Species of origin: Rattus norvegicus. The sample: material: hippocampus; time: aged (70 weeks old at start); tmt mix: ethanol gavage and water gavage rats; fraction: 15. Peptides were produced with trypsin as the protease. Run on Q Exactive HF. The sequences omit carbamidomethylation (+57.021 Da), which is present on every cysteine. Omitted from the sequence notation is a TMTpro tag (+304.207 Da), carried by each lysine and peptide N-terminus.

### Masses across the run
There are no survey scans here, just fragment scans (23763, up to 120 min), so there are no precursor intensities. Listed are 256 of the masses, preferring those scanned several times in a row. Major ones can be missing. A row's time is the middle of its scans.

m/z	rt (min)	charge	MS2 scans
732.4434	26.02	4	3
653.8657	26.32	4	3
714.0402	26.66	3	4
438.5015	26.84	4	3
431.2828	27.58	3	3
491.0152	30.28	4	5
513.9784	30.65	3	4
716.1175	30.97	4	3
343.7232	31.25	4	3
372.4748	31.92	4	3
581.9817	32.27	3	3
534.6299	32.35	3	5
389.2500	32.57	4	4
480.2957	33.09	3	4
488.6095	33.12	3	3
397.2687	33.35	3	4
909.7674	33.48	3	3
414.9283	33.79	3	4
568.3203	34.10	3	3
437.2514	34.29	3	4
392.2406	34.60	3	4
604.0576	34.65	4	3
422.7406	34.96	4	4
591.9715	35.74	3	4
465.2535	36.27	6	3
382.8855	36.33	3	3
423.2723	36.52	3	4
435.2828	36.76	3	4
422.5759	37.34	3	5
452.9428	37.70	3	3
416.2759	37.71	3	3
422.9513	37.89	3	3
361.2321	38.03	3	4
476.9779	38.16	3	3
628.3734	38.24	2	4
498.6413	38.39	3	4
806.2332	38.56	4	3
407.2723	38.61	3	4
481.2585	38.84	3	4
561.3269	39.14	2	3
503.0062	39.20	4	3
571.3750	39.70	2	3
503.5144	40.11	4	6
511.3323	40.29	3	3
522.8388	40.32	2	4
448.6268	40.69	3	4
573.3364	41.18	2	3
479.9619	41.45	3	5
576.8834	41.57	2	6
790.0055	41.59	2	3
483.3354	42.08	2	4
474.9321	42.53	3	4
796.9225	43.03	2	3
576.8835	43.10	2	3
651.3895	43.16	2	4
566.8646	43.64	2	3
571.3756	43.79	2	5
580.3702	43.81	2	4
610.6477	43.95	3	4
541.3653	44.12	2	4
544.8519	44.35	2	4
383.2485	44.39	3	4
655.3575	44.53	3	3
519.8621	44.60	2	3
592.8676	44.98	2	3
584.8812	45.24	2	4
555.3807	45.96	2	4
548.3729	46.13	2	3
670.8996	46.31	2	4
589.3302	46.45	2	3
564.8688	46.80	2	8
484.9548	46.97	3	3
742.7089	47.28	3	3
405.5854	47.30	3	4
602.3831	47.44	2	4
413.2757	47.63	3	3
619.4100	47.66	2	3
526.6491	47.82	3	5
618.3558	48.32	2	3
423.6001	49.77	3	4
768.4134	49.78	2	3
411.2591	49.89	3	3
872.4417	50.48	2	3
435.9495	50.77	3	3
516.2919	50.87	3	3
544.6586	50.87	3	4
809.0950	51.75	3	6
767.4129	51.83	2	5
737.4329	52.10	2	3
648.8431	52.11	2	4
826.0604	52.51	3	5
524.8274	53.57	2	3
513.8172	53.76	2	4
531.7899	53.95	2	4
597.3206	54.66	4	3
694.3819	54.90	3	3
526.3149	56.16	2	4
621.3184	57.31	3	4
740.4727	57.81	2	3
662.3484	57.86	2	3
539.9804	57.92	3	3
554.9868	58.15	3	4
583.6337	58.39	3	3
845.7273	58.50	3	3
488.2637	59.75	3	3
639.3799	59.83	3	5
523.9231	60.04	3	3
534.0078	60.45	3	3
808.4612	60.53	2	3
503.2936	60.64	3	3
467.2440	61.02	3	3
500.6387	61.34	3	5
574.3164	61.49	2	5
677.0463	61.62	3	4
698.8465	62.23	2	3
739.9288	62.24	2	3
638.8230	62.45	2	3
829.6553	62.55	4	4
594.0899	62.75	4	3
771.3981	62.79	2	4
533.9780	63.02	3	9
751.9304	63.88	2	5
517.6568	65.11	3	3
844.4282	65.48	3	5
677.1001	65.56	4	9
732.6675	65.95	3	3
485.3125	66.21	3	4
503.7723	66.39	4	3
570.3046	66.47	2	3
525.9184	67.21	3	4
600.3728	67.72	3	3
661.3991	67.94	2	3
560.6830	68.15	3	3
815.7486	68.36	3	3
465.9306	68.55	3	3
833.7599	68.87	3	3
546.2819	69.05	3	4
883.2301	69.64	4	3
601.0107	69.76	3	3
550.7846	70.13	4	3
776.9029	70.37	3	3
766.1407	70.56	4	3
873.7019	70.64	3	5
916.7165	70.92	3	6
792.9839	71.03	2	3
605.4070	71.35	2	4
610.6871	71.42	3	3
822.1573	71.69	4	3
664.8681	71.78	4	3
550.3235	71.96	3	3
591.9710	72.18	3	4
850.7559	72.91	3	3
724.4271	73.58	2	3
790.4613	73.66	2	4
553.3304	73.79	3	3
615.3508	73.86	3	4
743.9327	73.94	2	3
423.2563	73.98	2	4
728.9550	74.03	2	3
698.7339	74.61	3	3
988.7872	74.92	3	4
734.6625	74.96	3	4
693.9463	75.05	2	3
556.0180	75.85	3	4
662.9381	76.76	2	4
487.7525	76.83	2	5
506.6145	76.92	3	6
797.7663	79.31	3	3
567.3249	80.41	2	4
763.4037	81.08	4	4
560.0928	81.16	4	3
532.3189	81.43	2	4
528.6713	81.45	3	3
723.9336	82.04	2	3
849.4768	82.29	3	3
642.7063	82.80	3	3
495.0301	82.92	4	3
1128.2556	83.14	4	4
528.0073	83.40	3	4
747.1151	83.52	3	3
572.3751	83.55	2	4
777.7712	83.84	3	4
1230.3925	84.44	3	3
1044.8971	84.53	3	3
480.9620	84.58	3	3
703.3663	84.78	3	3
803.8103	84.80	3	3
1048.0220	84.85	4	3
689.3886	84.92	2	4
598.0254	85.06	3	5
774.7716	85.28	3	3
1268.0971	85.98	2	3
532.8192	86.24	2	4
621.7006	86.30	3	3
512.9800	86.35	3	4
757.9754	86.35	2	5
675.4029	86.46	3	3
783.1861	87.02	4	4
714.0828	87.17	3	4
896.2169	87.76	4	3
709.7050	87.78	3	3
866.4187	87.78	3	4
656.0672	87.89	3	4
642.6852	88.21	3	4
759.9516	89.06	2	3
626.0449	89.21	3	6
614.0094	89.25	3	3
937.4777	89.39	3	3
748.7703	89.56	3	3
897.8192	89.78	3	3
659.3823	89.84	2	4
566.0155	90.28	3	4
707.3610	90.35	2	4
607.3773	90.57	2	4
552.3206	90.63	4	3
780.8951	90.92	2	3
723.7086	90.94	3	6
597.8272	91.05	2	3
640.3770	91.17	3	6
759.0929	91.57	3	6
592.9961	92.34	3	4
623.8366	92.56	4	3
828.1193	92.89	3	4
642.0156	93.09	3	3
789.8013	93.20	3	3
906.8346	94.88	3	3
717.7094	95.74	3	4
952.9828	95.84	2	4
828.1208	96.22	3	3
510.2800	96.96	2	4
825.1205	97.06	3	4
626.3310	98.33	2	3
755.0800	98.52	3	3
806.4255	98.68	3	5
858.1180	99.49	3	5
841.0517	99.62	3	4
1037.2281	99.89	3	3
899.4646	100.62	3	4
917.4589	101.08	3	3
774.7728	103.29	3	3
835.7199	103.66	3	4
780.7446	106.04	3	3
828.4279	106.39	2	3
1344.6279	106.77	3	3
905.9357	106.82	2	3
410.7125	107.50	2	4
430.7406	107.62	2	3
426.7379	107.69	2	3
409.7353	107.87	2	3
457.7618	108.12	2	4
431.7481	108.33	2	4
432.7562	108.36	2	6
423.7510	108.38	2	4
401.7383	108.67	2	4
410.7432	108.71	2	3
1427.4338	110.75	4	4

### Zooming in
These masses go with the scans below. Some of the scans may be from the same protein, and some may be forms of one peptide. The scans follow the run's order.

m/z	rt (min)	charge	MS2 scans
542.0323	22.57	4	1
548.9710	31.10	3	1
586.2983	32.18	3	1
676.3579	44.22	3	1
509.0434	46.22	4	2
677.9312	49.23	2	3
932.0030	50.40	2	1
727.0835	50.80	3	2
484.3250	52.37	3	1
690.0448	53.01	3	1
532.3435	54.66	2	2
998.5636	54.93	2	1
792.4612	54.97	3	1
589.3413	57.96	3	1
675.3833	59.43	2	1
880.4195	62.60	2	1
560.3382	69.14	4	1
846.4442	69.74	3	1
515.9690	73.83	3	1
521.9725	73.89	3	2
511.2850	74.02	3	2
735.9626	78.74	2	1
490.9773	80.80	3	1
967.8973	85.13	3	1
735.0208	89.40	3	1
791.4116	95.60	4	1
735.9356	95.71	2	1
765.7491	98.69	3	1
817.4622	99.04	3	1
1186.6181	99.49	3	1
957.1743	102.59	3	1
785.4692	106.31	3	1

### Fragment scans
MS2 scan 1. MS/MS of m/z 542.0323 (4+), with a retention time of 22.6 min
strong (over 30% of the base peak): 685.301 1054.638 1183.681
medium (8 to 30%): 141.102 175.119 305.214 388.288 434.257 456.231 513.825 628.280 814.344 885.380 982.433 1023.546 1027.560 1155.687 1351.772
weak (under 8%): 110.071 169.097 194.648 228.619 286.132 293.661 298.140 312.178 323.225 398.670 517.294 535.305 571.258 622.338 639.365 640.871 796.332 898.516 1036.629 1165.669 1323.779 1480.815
Ions assigned:
* 1183.681 = b5
* 1054.638 = b4
* 685.301 = y7
* 814.344 = y8
* 1155.687 = a5
* 456.231 = y4
* 982.433 = y10
* 885.380 = y9
* 1351.772 = b7
* 175.119 = y1
* 305.214 = whole tag
* 434.257 = b1
* 141.102 = int. PA-28
* 628.280 = y6
* 169.097 = int. PA
* 1323.779 = a7
* 796.332 = y8-18
* 1036.629 = b4-18
* 1165.669 = b5-18
* 110.071 = immonium H
* 571.258 = y5
* 517.294 = b2-18
* 535.305 = b2
* 298.140 = int. EPA
* 228.619 = y4^2
* 286.132 = y5^2
* 398.670 = y8-18^2
* 1480.815 = b8
* 312.178 = y2
* 622.338 = b3
* 640.871 = b6^2
Top candidate: ETSKEPAEGGDGSHR
ID confidence: confident, 99%
Protein: Vesicle amine transport 1-like (Vat1l, M0R3N4)

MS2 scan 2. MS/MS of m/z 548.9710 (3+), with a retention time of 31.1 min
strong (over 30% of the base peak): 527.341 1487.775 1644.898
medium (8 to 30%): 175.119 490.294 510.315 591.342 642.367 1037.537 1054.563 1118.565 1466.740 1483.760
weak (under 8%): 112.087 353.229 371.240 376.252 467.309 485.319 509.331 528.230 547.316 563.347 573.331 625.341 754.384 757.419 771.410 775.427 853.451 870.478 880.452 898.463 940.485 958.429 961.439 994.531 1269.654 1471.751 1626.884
Ions assigned:
* 527.341 = y4
* 1644.898 = parent
* 175.119 = y1
* 510.315 = y4-17
* 591.342 = b3
* 490.294 = b2
* 1054.563 = y9
* 1037.537 = y9-17
* 1118.565 = b8
* 642.367 = y5
* 775.427 = b5
* 563.347 = a3
* 376.252 = b1
* 353.229 = int. PVR
* 754.384 = y6-17
* 940.485 = y8-17
* 528.230 = int. PSVED
* 771.410 = y6
* 757.419 = b5-18
* 1269.654 = y11
* 112.087 = immonium R-17
* 625.341 = y5-17
* 573.331 = b3-18
* 509.331 = y4-18
* 853.451 = y7-17
* 870.478 = y7
Top candidate: ANTPSVEDPVRR
ID confidence: confident, 99%
Protein: Phospholipid phosphatase-related protein type 4 (Plppr4, Q7TMB7)

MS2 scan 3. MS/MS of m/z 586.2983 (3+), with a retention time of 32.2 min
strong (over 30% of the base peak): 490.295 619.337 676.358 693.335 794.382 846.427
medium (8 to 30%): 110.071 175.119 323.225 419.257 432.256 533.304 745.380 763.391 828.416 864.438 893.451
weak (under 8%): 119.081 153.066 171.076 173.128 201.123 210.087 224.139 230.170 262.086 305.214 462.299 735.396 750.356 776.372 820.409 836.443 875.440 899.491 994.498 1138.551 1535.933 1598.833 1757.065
Ions assigned:
* 794.382 = y7
* 693.335 = y6
* 619.337 = b3
* 676.358 = b4
* 846.427 = b6-18
* 490.295 = b2
* 893.451 = y8
* 533.304 = y5
* 745.380 = b5-18
* 419.257 = b1
* 864.438 = b6
* 763.391 = b5
* 432.256 = y4
* 175.119 = y1
* 173.128 = int. TV-28
* 994.498 = y9
* 305.214 = whole tag
* 1138.551 = y11
* 262.086 = int. TC
* 735.396 = a5
* 201.123 = int. TV
* 462.299 = a2
* 776.372 = y7-18
* 875.440 = y8-18
* 836.443 = a6
Top candidate: NAEGSTVTCTGSIR
ID confidence: confident, 99%
Protein: Phospholipid phosphatase-related protein type 4 (Plppr4, Q7TMB7)

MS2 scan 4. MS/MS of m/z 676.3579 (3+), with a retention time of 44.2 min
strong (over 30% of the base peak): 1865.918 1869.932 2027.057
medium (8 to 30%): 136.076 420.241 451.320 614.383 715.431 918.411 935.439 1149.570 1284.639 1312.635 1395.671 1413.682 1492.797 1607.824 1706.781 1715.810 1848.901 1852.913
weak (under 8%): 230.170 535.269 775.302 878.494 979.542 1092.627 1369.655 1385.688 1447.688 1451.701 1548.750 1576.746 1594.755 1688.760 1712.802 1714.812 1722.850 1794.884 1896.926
Ions assigned:
* 2027.057 = parent
* 935.439 = b5
* 1607.824 = y10
* 451.320 = y1
* 715.431 = y3
* 614.383 = y2
* 420.241 = b1
* 1413.682 = b9
* 1312.635 = b8
* 136.076 = immonium Y
* 918.411 = b5-17
* 1492.797 = y9
* 1149.570 = b7
* 1395.671 = b9-18
* 1284.639 = a8
* 1092.627 = y6
* 878.494 = y4
* 1576.746 = b10
* 979.542 = y5
* 1385.688 = a9
* 535.269 = b2
* 1548.750 = a10
Top candidate: DDREDITYTYK
ID confidence: confident, 99%
Protein: Protein-glutamine gamma-glutamyltransferase 2 (Tgm2, Q9WVJ6)

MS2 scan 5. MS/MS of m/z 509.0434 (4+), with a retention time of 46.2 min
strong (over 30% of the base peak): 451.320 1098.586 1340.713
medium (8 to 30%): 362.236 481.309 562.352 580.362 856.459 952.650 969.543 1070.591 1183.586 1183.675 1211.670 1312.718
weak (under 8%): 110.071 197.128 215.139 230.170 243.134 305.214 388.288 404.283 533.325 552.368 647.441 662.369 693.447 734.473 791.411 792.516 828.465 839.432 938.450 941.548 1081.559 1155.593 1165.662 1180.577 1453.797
Ions assigned:
* 1098.586 = b6
* 1340.713 = b8
* 451.320 = y1
* 1211.670 = b7
* 580.362 = y2
* 1070.591 = a6
* 562.352 = y2-18
* 856.459 = b4
* 1312.718 = a8
* 969.543 = b5
* 1183.675 = a7
* 693.447 = y3
* 305.214 = whole tag
* 941.548 = a5
* 1081.559 = b6-17
* 1453.797 = b9
* 215.139 = int. LE-28
* 828.465 = a4
* 839.432 = b4-17
* 243.134 = int. LE
* 110.071 = immonium H
Top candidate: EREHLEIELEK
ID confidence: confident, 99%
Protein: Kinectin 1 (Ktn1, A0A8I6A4W2)

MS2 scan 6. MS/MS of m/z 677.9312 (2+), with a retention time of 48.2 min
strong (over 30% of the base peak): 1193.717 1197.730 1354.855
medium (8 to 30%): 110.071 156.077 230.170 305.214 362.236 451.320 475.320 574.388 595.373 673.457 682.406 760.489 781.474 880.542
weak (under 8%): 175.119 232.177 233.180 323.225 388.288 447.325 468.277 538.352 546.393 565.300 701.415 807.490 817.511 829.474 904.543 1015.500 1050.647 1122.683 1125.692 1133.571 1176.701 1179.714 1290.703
Ions assigned:
* 1354.855 = parent
* 682.406 = y4
* 475.320 = b2
* 574.388 = b3
* 673.457 = b4
* 781.474 = y5
* 451.320 = y1
* 595.373 = y3
* 362.236 = b1
* 305.214 = whole tag
* 760.489 = b5
* 880.542 = y6
* 447.325 = a2
* 904.543 = b7
* 538.352 = y2
* 546.393 = a3
* 817.511 = b6
Top candidate: GLVVSGSK
ID confidence: confident, 99%
Protein: WD repeat domain 33 (Wdr33, A0ABK0M1Z4)

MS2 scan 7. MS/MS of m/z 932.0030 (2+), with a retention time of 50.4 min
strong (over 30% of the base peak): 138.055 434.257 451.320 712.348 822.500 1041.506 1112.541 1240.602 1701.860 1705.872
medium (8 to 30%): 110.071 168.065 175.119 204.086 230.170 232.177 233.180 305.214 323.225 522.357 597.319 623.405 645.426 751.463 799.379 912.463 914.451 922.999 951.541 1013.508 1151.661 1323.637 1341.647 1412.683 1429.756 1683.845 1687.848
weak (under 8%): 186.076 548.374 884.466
Ions assigned:
* 1041.506 = b6
* 712.348 = b3
* 451.320 = y1
* 1112.541 = b7
* 1240.602 = b8
* 822.500 = y5
* 434.257 = b1
* 305.214 = whole tag
* 799.379 = b4
* 623.405 = y3
* 912.463 = b5
* 522.357 = y2
* 1151.661 = y8
* 951.541 = y6
* 751.463 = y4
* 1341.647 = b9
* 922.999 = parent-18^2
* 1429.756 = y10
* 1412.683 = b10
* 1323.637 = b9-18
* 1013.508 = a6
* 597.319 = b2
* 884.466 = a5
Top candidate: EYDSLEAQTAK
ID confidence: confident, 99%
Protein: Growth differentiation factor 1 (Cers1, Q1HL14)

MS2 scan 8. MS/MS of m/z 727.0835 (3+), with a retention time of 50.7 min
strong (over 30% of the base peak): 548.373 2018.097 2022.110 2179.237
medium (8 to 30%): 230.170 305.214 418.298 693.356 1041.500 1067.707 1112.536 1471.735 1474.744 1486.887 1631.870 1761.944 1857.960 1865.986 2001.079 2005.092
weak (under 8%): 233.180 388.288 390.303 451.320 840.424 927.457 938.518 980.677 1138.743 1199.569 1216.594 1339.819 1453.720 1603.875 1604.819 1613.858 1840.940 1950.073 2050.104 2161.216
Ions assigned:
* 2179.237 = parent
* 548.373 = y2
* 1631.870 = b9
* 693.356 = b3
* 418.298 = b1
* 305.214 = whole tag
* 1761.944 = y10
* 1112.536 = b7
* 1067.707 = y4
* 1486.887 = y8
* 1041.500 = b6
* 1199.569 = b8
* 1603.875 = a9
* 840.424 = b4
* 980.677 = y3
* 1138.743 = y5
* 1613.858 = b9-18
* 390.303 = a1
* 927.457 = b5
* 451.320 = y1
* 1339.819 = y7
Top candidate: ICDFSNASKPK
ID confidence: confident, 99%
Protein: Peroxisomal multifunctional enzyme type 2 (Hsd17b4, P97852)

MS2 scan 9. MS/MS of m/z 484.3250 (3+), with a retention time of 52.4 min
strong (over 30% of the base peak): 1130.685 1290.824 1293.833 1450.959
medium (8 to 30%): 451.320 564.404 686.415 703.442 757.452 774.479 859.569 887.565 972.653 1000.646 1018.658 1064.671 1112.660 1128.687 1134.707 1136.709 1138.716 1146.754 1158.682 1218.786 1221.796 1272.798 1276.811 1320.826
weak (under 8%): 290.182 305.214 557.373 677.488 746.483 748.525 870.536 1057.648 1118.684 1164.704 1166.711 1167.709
Ions assigned:
* 1450.959 = parent
* 887.565 = b5
* 451.320 = y1
* 1000.646 = b6
* 564.404 = y2
* 757.452 = b4-17
* 859.569 = a5
* 703.442 = b3
* 774.479 = b4
* 972.653 = a6
* 686.415 = b3-17
* 870.536 = b5-17
* 557.373 = b2-17
* 305.214 = whole tag
* 748.525 = y4
* 746.483 = a4
* 677.488 = y3
Top candidate: RIEAILK
ID confidence: fairly confident, 90%
Next best: RLEALLK, doubtful, 5%
Protein: Kinectin 1 (Ktn1, A0A8I6A4W2)

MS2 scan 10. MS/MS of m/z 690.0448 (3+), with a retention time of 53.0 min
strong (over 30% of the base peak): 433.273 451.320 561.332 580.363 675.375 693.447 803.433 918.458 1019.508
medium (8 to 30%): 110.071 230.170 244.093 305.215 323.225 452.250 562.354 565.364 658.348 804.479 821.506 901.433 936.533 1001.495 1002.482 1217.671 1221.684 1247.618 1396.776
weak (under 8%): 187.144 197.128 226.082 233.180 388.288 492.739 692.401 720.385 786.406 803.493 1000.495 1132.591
Ions assigned:
* 580.363 = y2
* 451.320 = y1
* 1019.508 = b6
* 675.375 = b3
* 433.273 = b1
* 693.447 = y3
* 918.458 = b5
* 803.433 = b4
* 561.332 = b2
* 1001.495 = b6-18
* 936.533 = y5
* 562.354 = y2-18
* 305.215 = whole tag
* 244.093 = int. QD
* 1247.618 = b8
* 804.479 = y4-17
* 1002.482 = b6-17
* 901.433 = b5-17
* 821.506 = y4
* 658.348 = b3-17
* 1132.591 = b7
* 786.406 = b4-17
* 803.493 = y4-18
Top candidate: QQNQDTLDQLEK
ID confidence: confident, 99%
Protein: Golgin subfamily A member 2 (Golga2, Q62839)

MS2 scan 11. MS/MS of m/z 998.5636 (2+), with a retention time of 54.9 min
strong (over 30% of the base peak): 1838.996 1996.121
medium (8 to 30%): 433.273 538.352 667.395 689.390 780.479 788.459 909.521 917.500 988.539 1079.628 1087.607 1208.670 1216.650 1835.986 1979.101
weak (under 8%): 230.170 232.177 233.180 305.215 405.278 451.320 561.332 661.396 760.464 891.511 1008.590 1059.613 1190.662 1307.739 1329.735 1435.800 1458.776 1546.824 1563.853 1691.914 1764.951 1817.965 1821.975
Ions assigned:
* 1996.121 = parent
* 917.500 = b5
* 1087.607 = b7
* 988.539 = b6
* 689.390 = b3
* 788.459 = b4
* 1216.650 = b8
* 433.273 = b1
* 909.521 = y5
* 538.352 = y2
* 1208.670 = y8
* 780.479 = y4
* 1079.628 = y7
* 667.395 = y3
* 561.332 = b2
* 1008.590 = y6
* 1458.776 = b10
* 451.320 = y1
* 1329.735 = b9
* 1307.739 = y9
* 305.215 = whole tag
* 1563.853 = y11
* 1546.824 = y11-17
* 1435.800 = y10
* 760.464 = a4
* 405.278 = a1
* 661.396 = a3
* 1190.662 = y8-18
* 1059.613 = a7
* 891.511 = y5-18
Top candidate: QQQVEAVELESK
ID confidence: confident, 99%
Protein: Kinectin 1 (Ktn1, A0A8I6A4W2)

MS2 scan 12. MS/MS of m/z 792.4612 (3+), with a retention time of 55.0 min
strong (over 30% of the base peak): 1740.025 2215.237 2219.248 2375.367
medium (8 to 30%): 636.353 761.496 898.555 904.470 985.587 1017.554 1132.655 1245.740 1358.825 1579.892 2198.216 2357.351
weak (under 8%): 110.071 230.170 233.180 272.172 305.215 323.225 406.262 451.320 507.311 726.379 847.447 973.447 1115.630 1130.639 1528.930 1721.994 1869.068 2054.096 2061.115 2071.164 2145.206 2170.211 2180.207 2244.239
Ions assigned:
* 2375.367 = parent
* 1740.025 = y13
* 1245.740 = y8
* 1132.655 = y7
* 904.470 = b6
* 636.353 = b3
* 1017.554 = b7
* 985.587 = y6
* 1358.825 = y9
* 898.555 = y5
* 761.496 = y4
* 1528.930 = y11
* 406.262 = b1
* 272.172 = y2
* 305.215 = whole tag
* 1130.639 = b8
* 110.071 = immonium H
* 1869.068 = y14
* 1115.630 = y7-17
* 507.311 = b2
* 847.447 = b5
Top candidate: TTEPNGLILFSHGKPR
ID confidence: confident, 99%
Protein: Neurexin-1 (Nrxn1, Q63372)

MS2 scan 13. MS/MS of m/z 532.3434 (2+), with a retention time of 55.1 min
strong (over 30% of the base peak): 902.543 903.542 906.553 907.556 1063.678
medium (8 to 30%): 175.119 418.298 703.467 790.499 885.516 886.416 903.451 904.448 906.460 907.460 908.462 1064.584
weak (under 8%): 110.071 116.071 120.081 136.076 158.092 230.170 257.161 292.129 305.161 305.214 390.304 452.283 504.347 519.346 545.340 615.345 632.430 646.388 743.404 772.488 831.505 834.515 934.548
Ions assigned:
* 1063.678 = parent
* 175.119 = y1
* 418.298 = b1
* 790.499 = b5
* 703.467 = b4
* 632.430 = b3
* 158.092 = y1-17
* 772.488 = b5-18
* 519.346 = b2
* 305.214 = whole tag
* 390.304 = a1
* 646.388 = y6
* 257.161 = y2-17
* 545.340 = y5
Top candidate: LTLASVR
ID confidence: fairly confident, 90%
Next best: ITLASVR, doubtful, 5%
Protein: Neurexin-1 (Nrxn1, Q63372)

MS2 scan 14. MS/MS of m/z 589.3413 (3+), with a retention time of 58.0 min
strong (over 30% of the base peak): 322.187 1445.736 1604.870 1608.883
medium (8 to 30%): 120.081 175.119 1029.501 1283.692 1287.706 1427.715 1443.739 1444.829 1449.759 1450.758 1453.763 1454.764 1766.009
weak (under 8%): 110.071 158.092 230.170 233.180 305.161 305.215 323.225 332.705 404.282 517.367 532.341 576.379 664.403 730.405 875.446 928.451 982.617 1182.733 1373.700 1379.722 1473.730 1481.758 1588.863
Ions assigned:
* 322.187 = y2
* 1444.829 = b8
* 1766.009 = parent
* 175.119 = y1
* 120.081 = immonium F
* 1029.501 = y9
* 305.161 = y2-17
* 1182.733 = b6
* 982.617 = b4
* 305.215 = whole tag
* 158.092 = y1-17
* 928.451 = y8
Top candidate: KTGSISFDFR
ID confidence: confident, 99%
Protein: Neurexin-1 (Nrxn1, Q63372)

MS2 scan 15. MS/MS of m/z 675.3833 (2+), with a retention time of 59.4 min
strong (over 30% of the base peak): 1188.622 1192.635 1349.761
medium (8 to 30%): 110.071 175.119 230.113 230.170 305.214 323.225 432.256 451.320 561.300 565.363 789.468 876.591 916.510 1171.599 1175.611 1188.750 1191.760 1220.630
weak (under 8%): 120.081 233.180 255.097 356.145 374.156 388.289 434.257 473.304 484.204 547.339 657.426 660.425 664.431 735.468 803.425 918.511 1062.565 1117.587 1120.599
Ions assigned:
* 1349.761 = parent
* 305.214 = whole tag
* 175.119 = y1
* 916.510 = y8
* 432.256 = y4
* 561.300 = y5
* 789.468 = b4
* 547.339 = b2
* 434.257 = b1
* 660.425 = b3
* 918.511 = b5
* 1062.565 = b7
* 803.425 = y7
Top candidate: ELLEESGLR
ID confidence: confident, 99%
Protein: Oxidized purine nucleoside triphosphate hydrolase (Nudt1, P53369)

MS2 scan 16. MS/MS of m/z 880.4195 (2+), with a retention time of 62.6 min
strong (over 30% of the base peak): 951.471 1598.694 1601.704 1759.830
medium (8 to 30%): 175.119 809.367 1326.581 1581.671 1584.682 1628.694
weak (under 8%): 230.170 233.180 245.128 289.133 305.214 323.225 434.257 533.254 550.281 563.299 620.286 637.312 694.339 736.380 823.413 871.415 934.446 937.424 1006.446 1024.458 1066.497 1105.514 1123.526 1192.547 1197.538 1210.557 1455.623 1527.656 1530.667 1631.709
Ions assigned:
* 1759.830 = parent
* 951.471 = y8
* 809.367 = b4
* 175.119 = y1
* 1326.581 = y11
* 1197.538 = y10
* 533.254 = y4-17
* 550.281 = y4
* 1024.458 = b6
* 434.257 = b1
* 1210.557 = b8
* 637.312 = y5
* 937.424 = b5
* 934.446 = y8-17
* 563.299 = b2
* 823.413 = y7
* 1066.497 = y9
* 305.214 = whole tag
* 1123.526 = b7
* 694.339 = b3
* 871.415 = parent-18^2
* 620.286 = y5-17
* 736.380 = y6
* 1192.547 = b8-18
* 1006.446 = b6-18
* 1105.514 = b7-18
* 289.133 = y2-17
Top candidate: EEMDQSVSPFMR
ID confidence: confident, 99%
Protein: Sulfotransferase 1 family member D1 (Sult1d1, G3V9R3)

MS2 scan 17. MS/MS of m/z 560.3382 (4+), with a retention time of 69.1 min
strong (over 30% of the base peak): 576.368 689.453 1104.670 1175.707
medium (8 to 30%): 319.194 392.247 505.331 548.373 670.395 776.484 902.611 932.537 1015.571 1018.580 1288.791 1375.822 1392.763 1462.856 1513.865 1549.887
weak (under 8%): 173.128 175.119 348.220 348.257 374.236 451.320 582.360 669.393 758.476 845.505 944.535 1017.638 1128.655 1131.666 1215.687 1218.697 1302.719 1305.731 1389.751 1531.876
Ions assigned:
* 576.368 = b3
* 1175.707 = y8
* 1104.670 = y7
* 689.453 = b4
* 1549.887 = y12
* 505.331 = b2
* 1288.791 = y9
* 1375.822 = y10
* 1462.856 = y11
* 548.373 = y2
* 902.611 = y5
* 776.484 = b5
* 932.537 = b7-18
* 392.247 = b1
* 451.320 = y1
* 758.476 = b5-18
* 1017.638 = y6
* 845.505 = b6-18
* 1531.876 = y12-18
Top candidate: SLAISSSLASDVVRPK
ID confidence: confident, 99%
Protein: Muscular LMNA-interacting protein (Mlip, A0A096MK47)

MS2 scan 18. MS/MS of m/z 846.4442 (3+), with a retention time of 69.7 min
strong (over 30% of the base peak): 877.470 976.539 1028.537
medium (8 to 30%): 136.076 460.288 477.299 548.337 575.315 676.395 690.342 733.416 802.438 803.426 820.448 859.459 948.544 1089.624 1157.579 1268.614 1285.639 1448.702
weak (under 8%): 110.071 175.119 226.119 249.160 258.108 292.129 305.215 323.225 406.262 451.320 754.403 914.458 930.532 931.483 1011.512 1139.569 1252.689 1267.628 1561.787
Ions assigned:
* 1028.537 = y9
* 877.470 = b7
* 976.539 = b8
* 859.459 = b7-18
* 676.395 = b4
* 1157.579 = y10
* 1089.624 = b9
* 548.337 = b3
* 733.416 = b5
* 1448.702 = y12
* 136.076 = immonium Y
* 1285.639 = y11
* 460.288 = y4
* 575.315 = y5
* 803.426 = y7
* 820.448 = b6
* 948.544 = a8
* 802.438 = b6-18
* 1268.614 = y11-17
* 690.342 = y6
* 477.299 = b2
* 1561.787 = y13
* 292.129 = int. YQ
* 175.119 = y1
* 1139.569 = y10-18
* 931.483 = y8
* 1011.512 = y9-17
* 226.119 = int. PQ
* 1252.689 = b10
* 258.108 = int. QE
* 406.262 = b1
* 914.458 = y8-17
* 1267.628 = y11-18
* 305.215 = whole tag
Top candidate: TAAQGSGVLYQEPQLDDATLR
ID confidence: confident, 99%
Protein: Phosphatidylinositol-3,5-bisphosphate 3-phosphatase MTMR3 (Mtmr3, Q5PQT2)

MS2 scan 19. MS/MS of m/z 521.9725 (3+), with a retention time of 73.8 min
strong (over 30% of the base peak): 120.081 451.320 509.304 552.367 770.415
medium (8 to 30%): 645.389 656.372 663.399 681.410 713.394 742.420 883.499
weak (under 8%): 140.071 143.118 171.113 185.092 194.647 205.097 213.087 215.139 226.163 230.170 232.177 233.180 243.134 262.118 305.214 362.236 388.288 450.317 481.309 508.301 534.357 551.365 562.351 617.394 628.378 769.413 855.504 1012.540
Ions assigned:
* 770.415 = b5
* 552.367 = y2
* 509.304 = b2
* 451.320 = y1
* 120.081 = immonium F
* 713.394 = b4
* 681.410 = y3
* 656.372 = b3
* 663.399 = y3-18
* 883.499 = b6
* 742.420 = a5
* 362.236 = b1
* 855.504 = a6
* 481.309 = a2
* 143.118 = int. GL-28
* 305.214 = whole tag
* 628.378 = a3
* 534.357 = y2-18
* 243.134 = int. LE
* 1012.540 = b7
* 226.163 = y1^2
* 171.113 = int. GL
* 215.139 = int. LE-28
* 262.118 = int. FGG
* 205.097 = int. FG
Top candidate: GFFGGLETK
ID confidence: confident, 99%
Protein: SBF1/SBF2 domain-containing protein (6430548M08Rikl, A6IZL7)

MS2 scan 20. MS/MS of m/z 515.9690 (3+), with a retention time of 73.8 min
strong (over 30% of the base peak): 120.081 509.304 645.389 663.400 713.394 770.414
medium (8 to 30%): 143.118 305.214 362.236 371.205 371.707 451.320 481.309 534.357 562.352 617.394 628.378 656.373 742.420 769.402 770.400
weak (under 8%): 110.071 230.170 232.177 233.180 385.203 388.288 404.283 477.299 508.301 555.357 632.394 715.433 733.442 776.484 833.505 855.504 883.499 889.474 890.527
Compared with scan 19, the neutral mass is about 18.01 Da lighter. Recurring here: scan 19's b1, b2, b3, b4, b5, b6 and y1. Moved by the same mass: that scan's y2 to 534.357, y3 to 663.400.
Ions assigned:
* 120.081 = immonium F
* 770.414 = b5
* 509.304 = b2
* 663.400 = y3
* 645.389 = y3-18
* 713.394 = b4
* 656.373 = b3
* 481.309 = a2
* 362.236 = b1
* 305.214 = whole tag
* 451.320 = y1
* 742.420 = a5
* 534.357 = y2
* 628.378 = a3
* 855.504 = a6
* 890.527 = y6
* 776.484 = y4
* 883.499 = b6
* 833.505 = y5
Top candidate: GFFGGLET[Dehydrated]K
ID confidence: leaning, 80%
Next best: GFFGGLE[Dehydrated]TK, doubtful, 5%
Protein: SBF1/SBF2 domain-containing protein (6430548M08Rikl, A6IZL7)

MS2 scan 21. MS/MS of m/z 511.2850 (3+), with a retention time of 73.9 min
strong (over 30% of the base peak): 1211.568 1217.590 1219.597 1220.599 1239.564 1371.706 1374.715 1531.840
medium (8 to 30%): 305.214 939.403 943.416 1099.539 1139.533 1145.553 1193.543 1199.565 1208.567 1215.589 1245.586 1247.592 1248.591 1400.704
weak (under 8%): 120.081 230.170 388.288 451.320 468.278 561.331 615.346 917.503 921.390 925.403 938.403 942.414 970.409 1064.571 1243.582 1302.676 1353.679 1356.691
Ions assigned:
* 1531.840 = parent
* 305.214 = whole tag
* 917.503 = y5
* 451.320 = y1
* 1064.571 = y6
* 468.278 = b1
* 615.346 = b2
* 120.081 = immonium F
Top candidate: YFPAFEK with a sodium ion in place of a proton (+21.982 Da); the site is not settled
ID confidence: doubtful, 25%
Protein: Glutathione S-transferase alpha-3 (Gsta3, P04904) (or a close relative), if the peptide is right

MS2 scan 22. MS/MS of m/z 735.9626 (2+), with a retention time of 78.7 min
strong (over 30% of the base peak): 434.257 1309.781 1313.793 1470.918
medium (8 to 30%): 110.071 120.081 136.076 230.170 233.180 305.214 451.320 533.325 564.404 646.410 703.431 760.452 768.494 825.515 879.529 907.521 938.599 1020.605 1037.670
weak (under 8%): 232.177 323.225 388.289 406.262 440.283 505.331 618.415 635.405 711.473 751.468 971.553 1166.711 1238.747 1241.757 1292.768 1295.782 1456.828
Ions assigned:
* 1470.918 = parent
* 434.257 = b1
* 451.320 = y1
* 825.515 = y5
* 533.325 = b2
* 907.521 = b6
* 646.410 = b3
* 938.599 = y6
* 1020.605 = b7
* 120.081 = immonium F
* 760.452 = b5
* 564.404 = y2
* 305.214 = whole tag
* 879.529 = a6
* 1037.670 = y7
* 768.494 = y4
* 703.431 = b4
* 711.473 = y3
* 505.331 = a2
* 406.262 = a1
* 751.468 = y4-17
* 618.415 = a3
Top candidate: EVLGGFLK
ID confidence: confident, 99%
Protein: Sorting nexin (Snx32, F1LU14)

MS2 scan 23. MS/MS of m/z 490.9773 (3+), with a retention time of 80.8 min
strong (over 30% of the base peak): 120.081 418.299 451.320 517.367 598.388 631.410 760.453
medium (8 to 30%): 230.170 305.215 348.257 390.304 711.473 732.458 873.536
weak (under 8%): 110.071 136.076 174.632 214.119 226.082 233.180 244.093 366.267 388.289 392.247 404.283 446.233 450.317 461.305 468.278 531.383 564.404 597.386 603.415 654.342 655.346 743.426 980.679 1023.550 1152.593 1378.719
Ions assigned:
* 598.388 = y2
* 760.453 = b4
* 451.320 = y1
* 418.299 = b1
* 631.410 = b3
* 120.081 = immonium F
* 517.367 = b2
* 732.458 = a4
* 305.215 = whole tag
* 390.304 = a1
* 711.473 = y3
* 873.536 = b5
* 244.093 = int. NE
* 743.426 = b4-17
* 226.082 = int. NE-18
* 214.119 = int. VN
* 603.415 = a3
Top candidate: IVNELFK
ID confidence: confident, 99%
Protein: UBX domain-containing protein 2B (Ubxn2b, P0C627)

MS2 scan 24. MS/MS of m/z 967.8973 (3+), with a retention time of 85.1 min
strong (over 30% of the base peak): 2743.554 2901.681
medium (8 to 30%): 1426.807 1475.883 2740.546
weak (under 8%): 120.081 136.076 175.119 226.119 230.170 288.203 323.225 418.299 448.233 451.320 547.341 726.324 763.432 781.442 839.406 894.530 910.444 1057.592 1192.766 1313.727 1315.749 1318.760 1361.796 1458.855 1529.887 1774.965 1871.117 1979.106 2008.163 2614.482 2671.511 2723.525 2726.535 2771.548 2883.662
Ions assigned:
* 2901.681 = parent
* 1475.883 = b8
* 1426.807 = y12
* 1979.106 = y17
* 1313.727 = y11
* 175.119 = y1
* 2614.482 = b18
* 288.203 = y2
* 1192.766 = b5
* 1458.855 = b8-17
Top candidate: KGELRPADLPAIISTWQELR
ID confidence: fairly confident, 90%
Protein: Serine--tRNA ligase, mitochondrial (Sars2, D3ZM09)

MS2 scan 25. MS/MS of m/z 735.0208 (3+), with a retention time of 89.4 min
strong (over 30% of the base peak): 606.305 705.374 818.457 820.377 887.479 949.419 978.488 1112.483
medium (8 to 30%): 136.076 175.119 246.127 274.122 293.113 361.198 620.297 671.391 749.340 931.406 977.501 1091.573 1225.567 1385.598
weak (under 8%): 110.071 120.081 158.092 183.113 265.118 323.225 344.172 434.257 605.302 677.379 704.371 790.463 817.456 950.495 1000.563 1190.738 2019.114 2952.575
Ions assigned:
* 705.374 = b4
* 1112.483 = y8
* 606.305 = b3
* 818.457 = b5
* 820.377 = y6
* 949.419 = y7
* 978.488 = b6
* 136.076 = immonium Y
* 749.340 = y5
* 620.297 = y4
* 1225.567 = y9
* 1385.598 = y10
* 246.127 = int. IC-28
* 175.119 = y1
* 1091.573 = b7
* 361.198 = y2
* 293.113 = int. YE
* 931.406 = y7-18
* 274.122 = int. IC
* 677.379 = a4
* 950.495 = a6
* 434.257 = b1
* 265.118 = int. YE-28
* 344.172 = y2-17
* 790.463 = a5
* 158.092 = y1-17
Top candidate: EGDVICIYEAEMQWR
ID confidence: confident, 99%
Protein: NADH dehydrogenase [ubiquinone] 1 beta subcomplex subunit 10 (Ndufb10, A6HCX0)

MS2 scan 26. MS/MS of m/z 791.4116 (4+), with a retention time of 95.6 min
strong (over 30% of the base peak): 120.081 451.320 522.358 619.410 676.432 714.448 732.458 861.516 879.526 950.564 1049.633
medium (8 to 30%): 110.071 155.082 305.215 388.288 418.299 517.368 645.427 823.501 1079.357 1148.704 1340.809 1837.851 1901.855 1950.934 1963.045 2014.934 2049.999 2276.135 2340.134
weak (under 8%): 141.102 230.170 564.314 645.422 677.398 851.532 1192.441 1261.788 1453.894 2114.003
Ions assigned:
* 950.564 = b6
* 120.081 = immonium F
* 619.410 = y3
* 714.448 = b4-18
* 732.458 = b4
* 451.320 = y1
* 676.432 = y4
* 522.358 = y2
* 861.516 = b5-18
* 1049.633 = b7
* 879.526 = b5
* 517.368 = b2
* 645.427 = b3
* 418.299 = b1
* 1148.704 = b8
* 1901.855 = y13
* 2340.134 = b17
* 2014.934 = y14
* 110.071 = immonium H
* 823.501 = y5
* 305.215 = whole tag
* 2276.135 = b17-64
* 1837.851 = y13-64
* 1950.934 = y14-64
* 1963.045 = b14
* 2049.999 = y15-64
* 155.082 = int. GP
* 851.532 = a5
* 2114.003 = y15
* 1261.788 = b9
Top candidate: LVQSFAVVLFECHQM[Oxidation]DDFGPAK
ID confidence: confident, 99%
Protein: SBF1/SBF2 domain-containing protein (6430548M08Rikl, A6IZL7)

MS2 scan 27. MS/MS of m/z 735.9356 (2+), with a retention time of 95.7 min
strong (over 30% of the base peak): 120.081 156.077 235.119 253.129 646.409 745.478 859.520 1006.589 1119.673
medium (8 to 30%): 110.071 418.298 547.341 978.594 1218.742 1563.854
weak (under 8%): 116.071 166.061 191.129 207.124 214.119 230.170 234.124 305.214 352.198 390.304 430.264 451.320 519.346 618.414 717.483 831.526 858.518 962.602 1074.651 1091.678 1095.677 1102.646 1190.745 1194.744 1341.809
Ions assigned:
* 253.129 = y2
* 859.520 = b5
* 1006.589 = b6
* 235.119 = y2-18
* 156.077 = y1
* 646.409 = b3
* 745.478 = b4
* 120.081 = immonium F
* 1119.673 = b7
* 547.341 = b2
* 110.071 = immonium H
* 978.594 = a6
* 418.298 = b1
* 1218.742 = b8
* 1091.678 = a7
* 214.119 = int. VN
* 618.414 = a3
* 390.304 = a1
* 831.526 = a5
* 1102.646 = b7-17
* 305.214 = whole tag
* 717.483 = a4
* 352.198 = y3
* 1190.745 = a8
* 519.346 = a2
Top candidate: IEVVNFLVPH
ID confidence: confident, 99%
Protein: Erlin-2 (Erlin2, B5DEH2)

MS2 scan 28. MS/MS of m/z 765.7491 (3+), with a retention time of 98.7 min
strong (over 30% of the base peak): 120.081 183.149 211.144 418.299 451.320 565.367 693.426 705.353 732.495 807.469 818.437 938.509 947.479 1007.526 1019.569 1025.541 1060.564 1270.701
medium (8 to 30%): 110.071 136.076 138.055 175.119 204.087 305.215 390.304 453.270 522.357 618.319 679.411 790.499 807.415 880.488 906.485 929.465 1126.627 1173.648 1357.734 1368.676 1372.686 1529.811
Ions assigned:
* 1270.701 = y11
* 807.469 = b4
* 947.479 = y8
* 1025.541 = b6
* 1060.564 = y9
* 693.426 = b3
* 818.437 = y7
* 705.353 = y6
* 418.299 = b1
* 1007.526 = b6-18
* 565.367 = b2
* 120.081 = immonium F
* 938.509 = b5
* 183.149 = int. PL-28
* 211.144 = int. PL
* 1357.734 = y12
* 618.319 = y5
* 1173.648 = y10
* 175.119 = y1
* 305.215 = whole tag
* 929.465 = y8-18
* 390.304 = a1
* 453.270 = int. PLLE
Top candidate: IFQNMSPLLELSSENLR
ID confidence: confident, 99%
Protein: Importin N-terminal domain-containing protein (ENSRNOG00000062438, A0A8I6APG6)

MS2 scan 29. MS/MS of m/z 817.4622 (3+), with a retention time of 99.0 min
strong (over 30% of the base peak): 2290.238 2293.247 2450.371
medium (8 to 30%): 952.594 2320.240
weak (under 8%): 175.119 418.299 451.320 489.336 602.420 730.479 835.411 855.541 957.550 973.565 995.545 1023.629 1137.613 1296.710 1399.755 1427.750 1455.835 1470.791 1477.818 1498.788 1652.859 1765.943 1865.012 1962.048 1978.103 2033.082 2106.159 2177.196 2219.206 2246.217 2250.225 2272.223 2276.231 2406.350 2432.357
Ions assigned:
* 2450.371 = parent
* 952.594 = y9
* 175.119 = y1
* 2033.082 = y19
* 1498.788 = b11
* 1455.835 = y14
* 1427.750 = b10
* 1865.012 = b15
* 1296.710 = b9
* 418.299 = b1
* 1470.791 = a11
* 1765.943 = b14
* 1399.755 = a10
* 995.545 = b6
* 1962.048 = y18
* 602.420 = b3
* 1023.629 = y10
* 2106.159 = b17
* 489.336 = b2
* 2177.196 = b18
* 855.541 = y8
* 1652.859 = b13
* 730.479 = b4
* 1978.103 = b16
Top candidate: LALQQDLTSMAPGLVIQAVR + a sodium ion in place of a proton (+21.982 Da) (site open)
ID confidence: fairly confident, 90%
Protein: Erlin-2 (Erlin2, B5DEH2)

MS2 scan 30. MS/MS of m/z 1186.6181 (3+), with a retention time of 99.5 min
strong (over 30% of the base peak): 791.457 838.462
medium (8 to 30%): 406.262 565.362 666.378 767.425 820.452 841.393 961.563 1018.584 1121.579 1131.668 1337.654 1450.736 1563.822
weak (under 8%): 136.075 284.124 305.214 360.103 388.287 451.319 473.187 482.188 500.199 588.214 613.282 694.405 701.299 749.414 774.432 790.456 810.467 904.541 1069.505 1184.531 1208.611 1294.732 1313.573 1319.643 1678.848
Ions assigned:
* 791.457 = y4
* 838.462 = b5
* 1018.584 = y7
* 1450.736 = b11
* 406.262 = b1
* 767.425 = b4
* 1337.654 = b10
* 1121.579 = b8
* 961.563 = y6
* 1131.668 = y8
* 565.362 = y2
* 820.452 = b5-18
* 1563.822 = b12
* 666.378 = b3
* 1319.643 = b10-18
* 904.541 = y5
* 451.319 = y1
* 1294.732 = y9
* 500.199 = int. PGESE
* 1208.611 = b9
* 284.124 = int. PGE
* 613.282 = int. PGESEI
* 1678.848 = b13
* 810.467 = a5
* 694.405 = y3
* 774.432 = y4-17
* 473.187 = int. LDDE
* 305.214 = whole tag
* 360.103 = int. DDE
* 136.075 = immonium Y
* 749.414 = b4-18
Top candidate: TPYTAPGESEILDLDDELYLGGLPENK
ID confidence: confident, 99%
Protein: Neurexin-1 (Nrxn1, Q63372)

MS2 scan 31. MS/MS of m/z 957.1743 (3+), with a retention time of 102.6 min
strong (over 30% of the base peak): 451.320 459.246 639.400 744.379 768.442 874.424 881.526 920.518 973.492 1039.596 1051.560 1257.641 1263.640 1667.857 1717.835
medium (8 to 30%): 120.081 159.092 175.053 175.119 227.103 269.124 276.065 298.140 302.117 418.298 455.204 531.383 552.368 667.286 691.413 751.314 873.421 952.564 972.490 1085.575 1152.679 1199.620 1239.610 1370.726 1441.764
Ions assigned:
* 1051.560 = b6
* 1263.640 = b8
* 920.518 = b5
* 639.400 = y3
* 768.442 = y4
* 1039.596 = y7
* 1717.835 = b12
* 451.320 = y1
* 881.526 = y5
* 552.368 = y2
* 269.124 = int. PGN
* 952.564 = y6
* 418.298 = b1
* 455.204 = int. PGNW
* 531.383 = b2
* 691.413 = b3
* 667.286 = int. PDPGNW
* 1152.679 = y8
* 159.092 = immonium W
Top candidate: LLCTQMPDPGNWLSALESTK
ID confidence: confident, 99%
Protein: Phosphatidylinositol-3,5-bisphosphate 3-phosphatase MTMR3 (Mtmr3, Q5PQT2)

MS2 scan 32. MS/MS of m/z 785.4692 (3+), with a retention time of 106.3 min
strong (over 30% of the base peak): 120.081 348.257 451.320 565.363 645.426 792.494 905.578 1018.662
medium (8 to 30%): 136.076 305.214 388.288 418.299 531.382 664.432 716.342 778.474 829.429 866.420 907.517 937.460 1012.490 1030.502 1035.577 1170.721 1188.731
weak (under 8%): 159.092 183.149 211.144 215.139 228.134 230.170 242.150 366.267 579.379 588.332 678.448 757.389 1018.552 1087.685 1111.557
Ions assigned:
* 792.494 = b4
* 905.578 = b5
* 120.081 = immonium F
* 565.363 = y2
* 645.426 = b3
* 451.320 = y1
* 1018.662 = b6
* 778.474 = y4
* 907.517 = y5
* 418.299 = b1
* 1188.731 = b8-18
* 305.214 = whole tag
* 664.432 = y3
* 1035.577 = y6
* 531.382 = b2
* 1018.552 = y6-17
* 242.150 = int. LQ
* 228.134 = int. LN
* 1087.685 = b7-18
* 215.139 = int. TL
Top candidate: ILNFLLSTLQENVNK
ID confidence: confident, 99%
Protein: Exportin-5 (Xpo5, A0A8I6AKL8)

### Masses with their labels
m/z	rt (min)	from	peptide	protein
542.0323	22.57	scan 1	ETSKEPAEGGDGSHR	Vat1l
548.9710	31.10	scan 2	ANTPSVEDPVRR	Plppr4
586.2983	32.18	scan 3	NAEGSTVTCTGSIR	Plppr4
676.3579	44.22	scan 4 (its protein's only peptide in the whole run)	DDREDITYTYK	Tgm2 (rests on one peptide)
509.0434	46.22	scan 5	EREHLEIELEK	Ktn1
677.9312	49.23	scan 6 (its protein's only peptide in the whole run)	GLVVSGSK	Wdr33 (rests on one peptide)
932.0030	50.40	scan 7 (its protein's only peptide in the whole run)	EYDSLEAQTAK	Cers1 (rests on one peptide)
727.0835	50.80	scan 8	ICDFSNASKPK	Hsd17b4
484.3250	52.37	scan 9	RIEAILK	Ktn1
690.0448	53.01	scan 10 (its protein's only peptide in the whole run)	QQNQDTLDQLEK	Golga2 (rests on one peptide)
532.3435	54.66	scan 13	LTLASVR	Nrxn1
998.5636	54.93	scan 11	QQQVEAVELESK	Ktn1
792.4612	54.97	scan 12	TTEPNGLILFSHGKPR	Nrxn1
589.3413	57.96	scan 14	KTGSISFDFR	Nrxn1
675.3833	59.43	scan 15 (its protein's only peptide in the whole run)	ELLEESGLR	Nudt1 (rests on one peptide)
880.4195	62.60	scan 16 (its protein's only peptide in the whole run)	EEMDQSVSPFMR	Sult1d1 (rests on one peptide)
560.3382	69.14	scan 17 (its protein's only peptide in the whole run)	SLAISSSLASDVVRPK	Mlip (rests on one peptide)
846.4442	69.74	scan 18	TAAQGSGVLYQEPQLDDATLR	Mtmr3
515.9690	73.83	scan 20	GFFGGLET[Dehydrated]K (site uncertain)	SBF1/SBF2 domain-containing protein (A6IZL7)
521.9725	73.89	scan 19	GFFGGLETK	SBF1/SBF2 domain-containing protein (A6IZL7)
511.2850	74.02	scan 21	YFPAFEK, carrying a sodium ion in place of a proton (+21.982 Da) at an undetermined site (only a guess)	Gsta3 (or a close relative), if the peptide is right
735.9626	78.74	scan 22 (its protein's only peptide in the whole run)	EVLGGFLK	Snx32 (rests on one peptide)
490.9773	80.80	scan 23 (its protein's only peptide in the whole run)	IVNELFK	Ubxn2b (rests on one peptide)
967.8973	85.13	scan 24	KGELRPADLPAIISTWQELR	Sars2
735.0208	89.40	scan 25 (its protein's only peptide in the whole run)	EGDVICIYEAEMQWR	Ndufb10 (rests on one peptide)
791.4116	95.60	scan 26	LVQSFAVVLFECHQM[Oxidation]DDFGPAK	SBF1/SBF2 domain-containing protein (A6IZL7)
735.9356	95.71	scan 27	IEVVNFLVPH	Erlin2
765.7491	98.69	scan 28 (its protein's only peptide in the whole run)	IFQNMSPLLELSSENLR	Importin N-terminal domain-containing protein (A0A8I6APG6) (rests on one peptide)
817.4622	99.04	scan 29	LALQQDLTSMAPGLVIQAVR with a sodium ion in place of a proton (+21.982 Da); the site is not settled	Erlin2
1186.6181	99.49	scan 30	TPYTAPGESEILDLDDELYLGGLPENK	Nrxn1
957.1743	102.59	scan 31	LLCTQMPDPGNWLSALESTK	Mtmr3
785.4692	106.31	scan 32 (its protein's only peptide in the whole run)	ILNFLLSTLQENVNK	Xpo5 (rests on one peptide)

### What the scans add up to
- Scans 2 and 3: 2 peptides of Phospholipid phosphatase-related protein type 4 (Plppr4, Q7TMB7). These scans cover residues 421-432 and 597-610 of its 766 residues.
- Scans 5, 9 and 11: 3 peptides of Kinectin 1 (Ktn1, A0A8I6A4W2). These scans cover residues 919-925, 1036-1047 and 1179-1189 of its 1325 residues.
- Scans 12, 13, 14 and 30: 4 peptides of Neurexin-1 (Nrxn1, Q63372). These scans cover residues 169-175, 523-548 and 619-645 of its 1530 residues.
- Scans 18 and 31: 2 peptides of Phosphatidylinositol-3,5-bisphosphate 3-phosphatase MTMR3 (Mtmr3, Q5PQT2). These scans cover residues 360-379 and 725-745 of its 1194 residues.
- Scans 19, 20 and 26: 2 peptides of SBF1/SBF2 domain-containing protein (6430548M08Rikl, A6IZL7). These scans cover residues 158-179 and 239-247 of its 407 residues.
- Scans 27 and 29: 2 peptides of Erlin-2 (Erlin2, B5DEH2). These scans cover residues 89-98 and 150-169 of its 339 residues.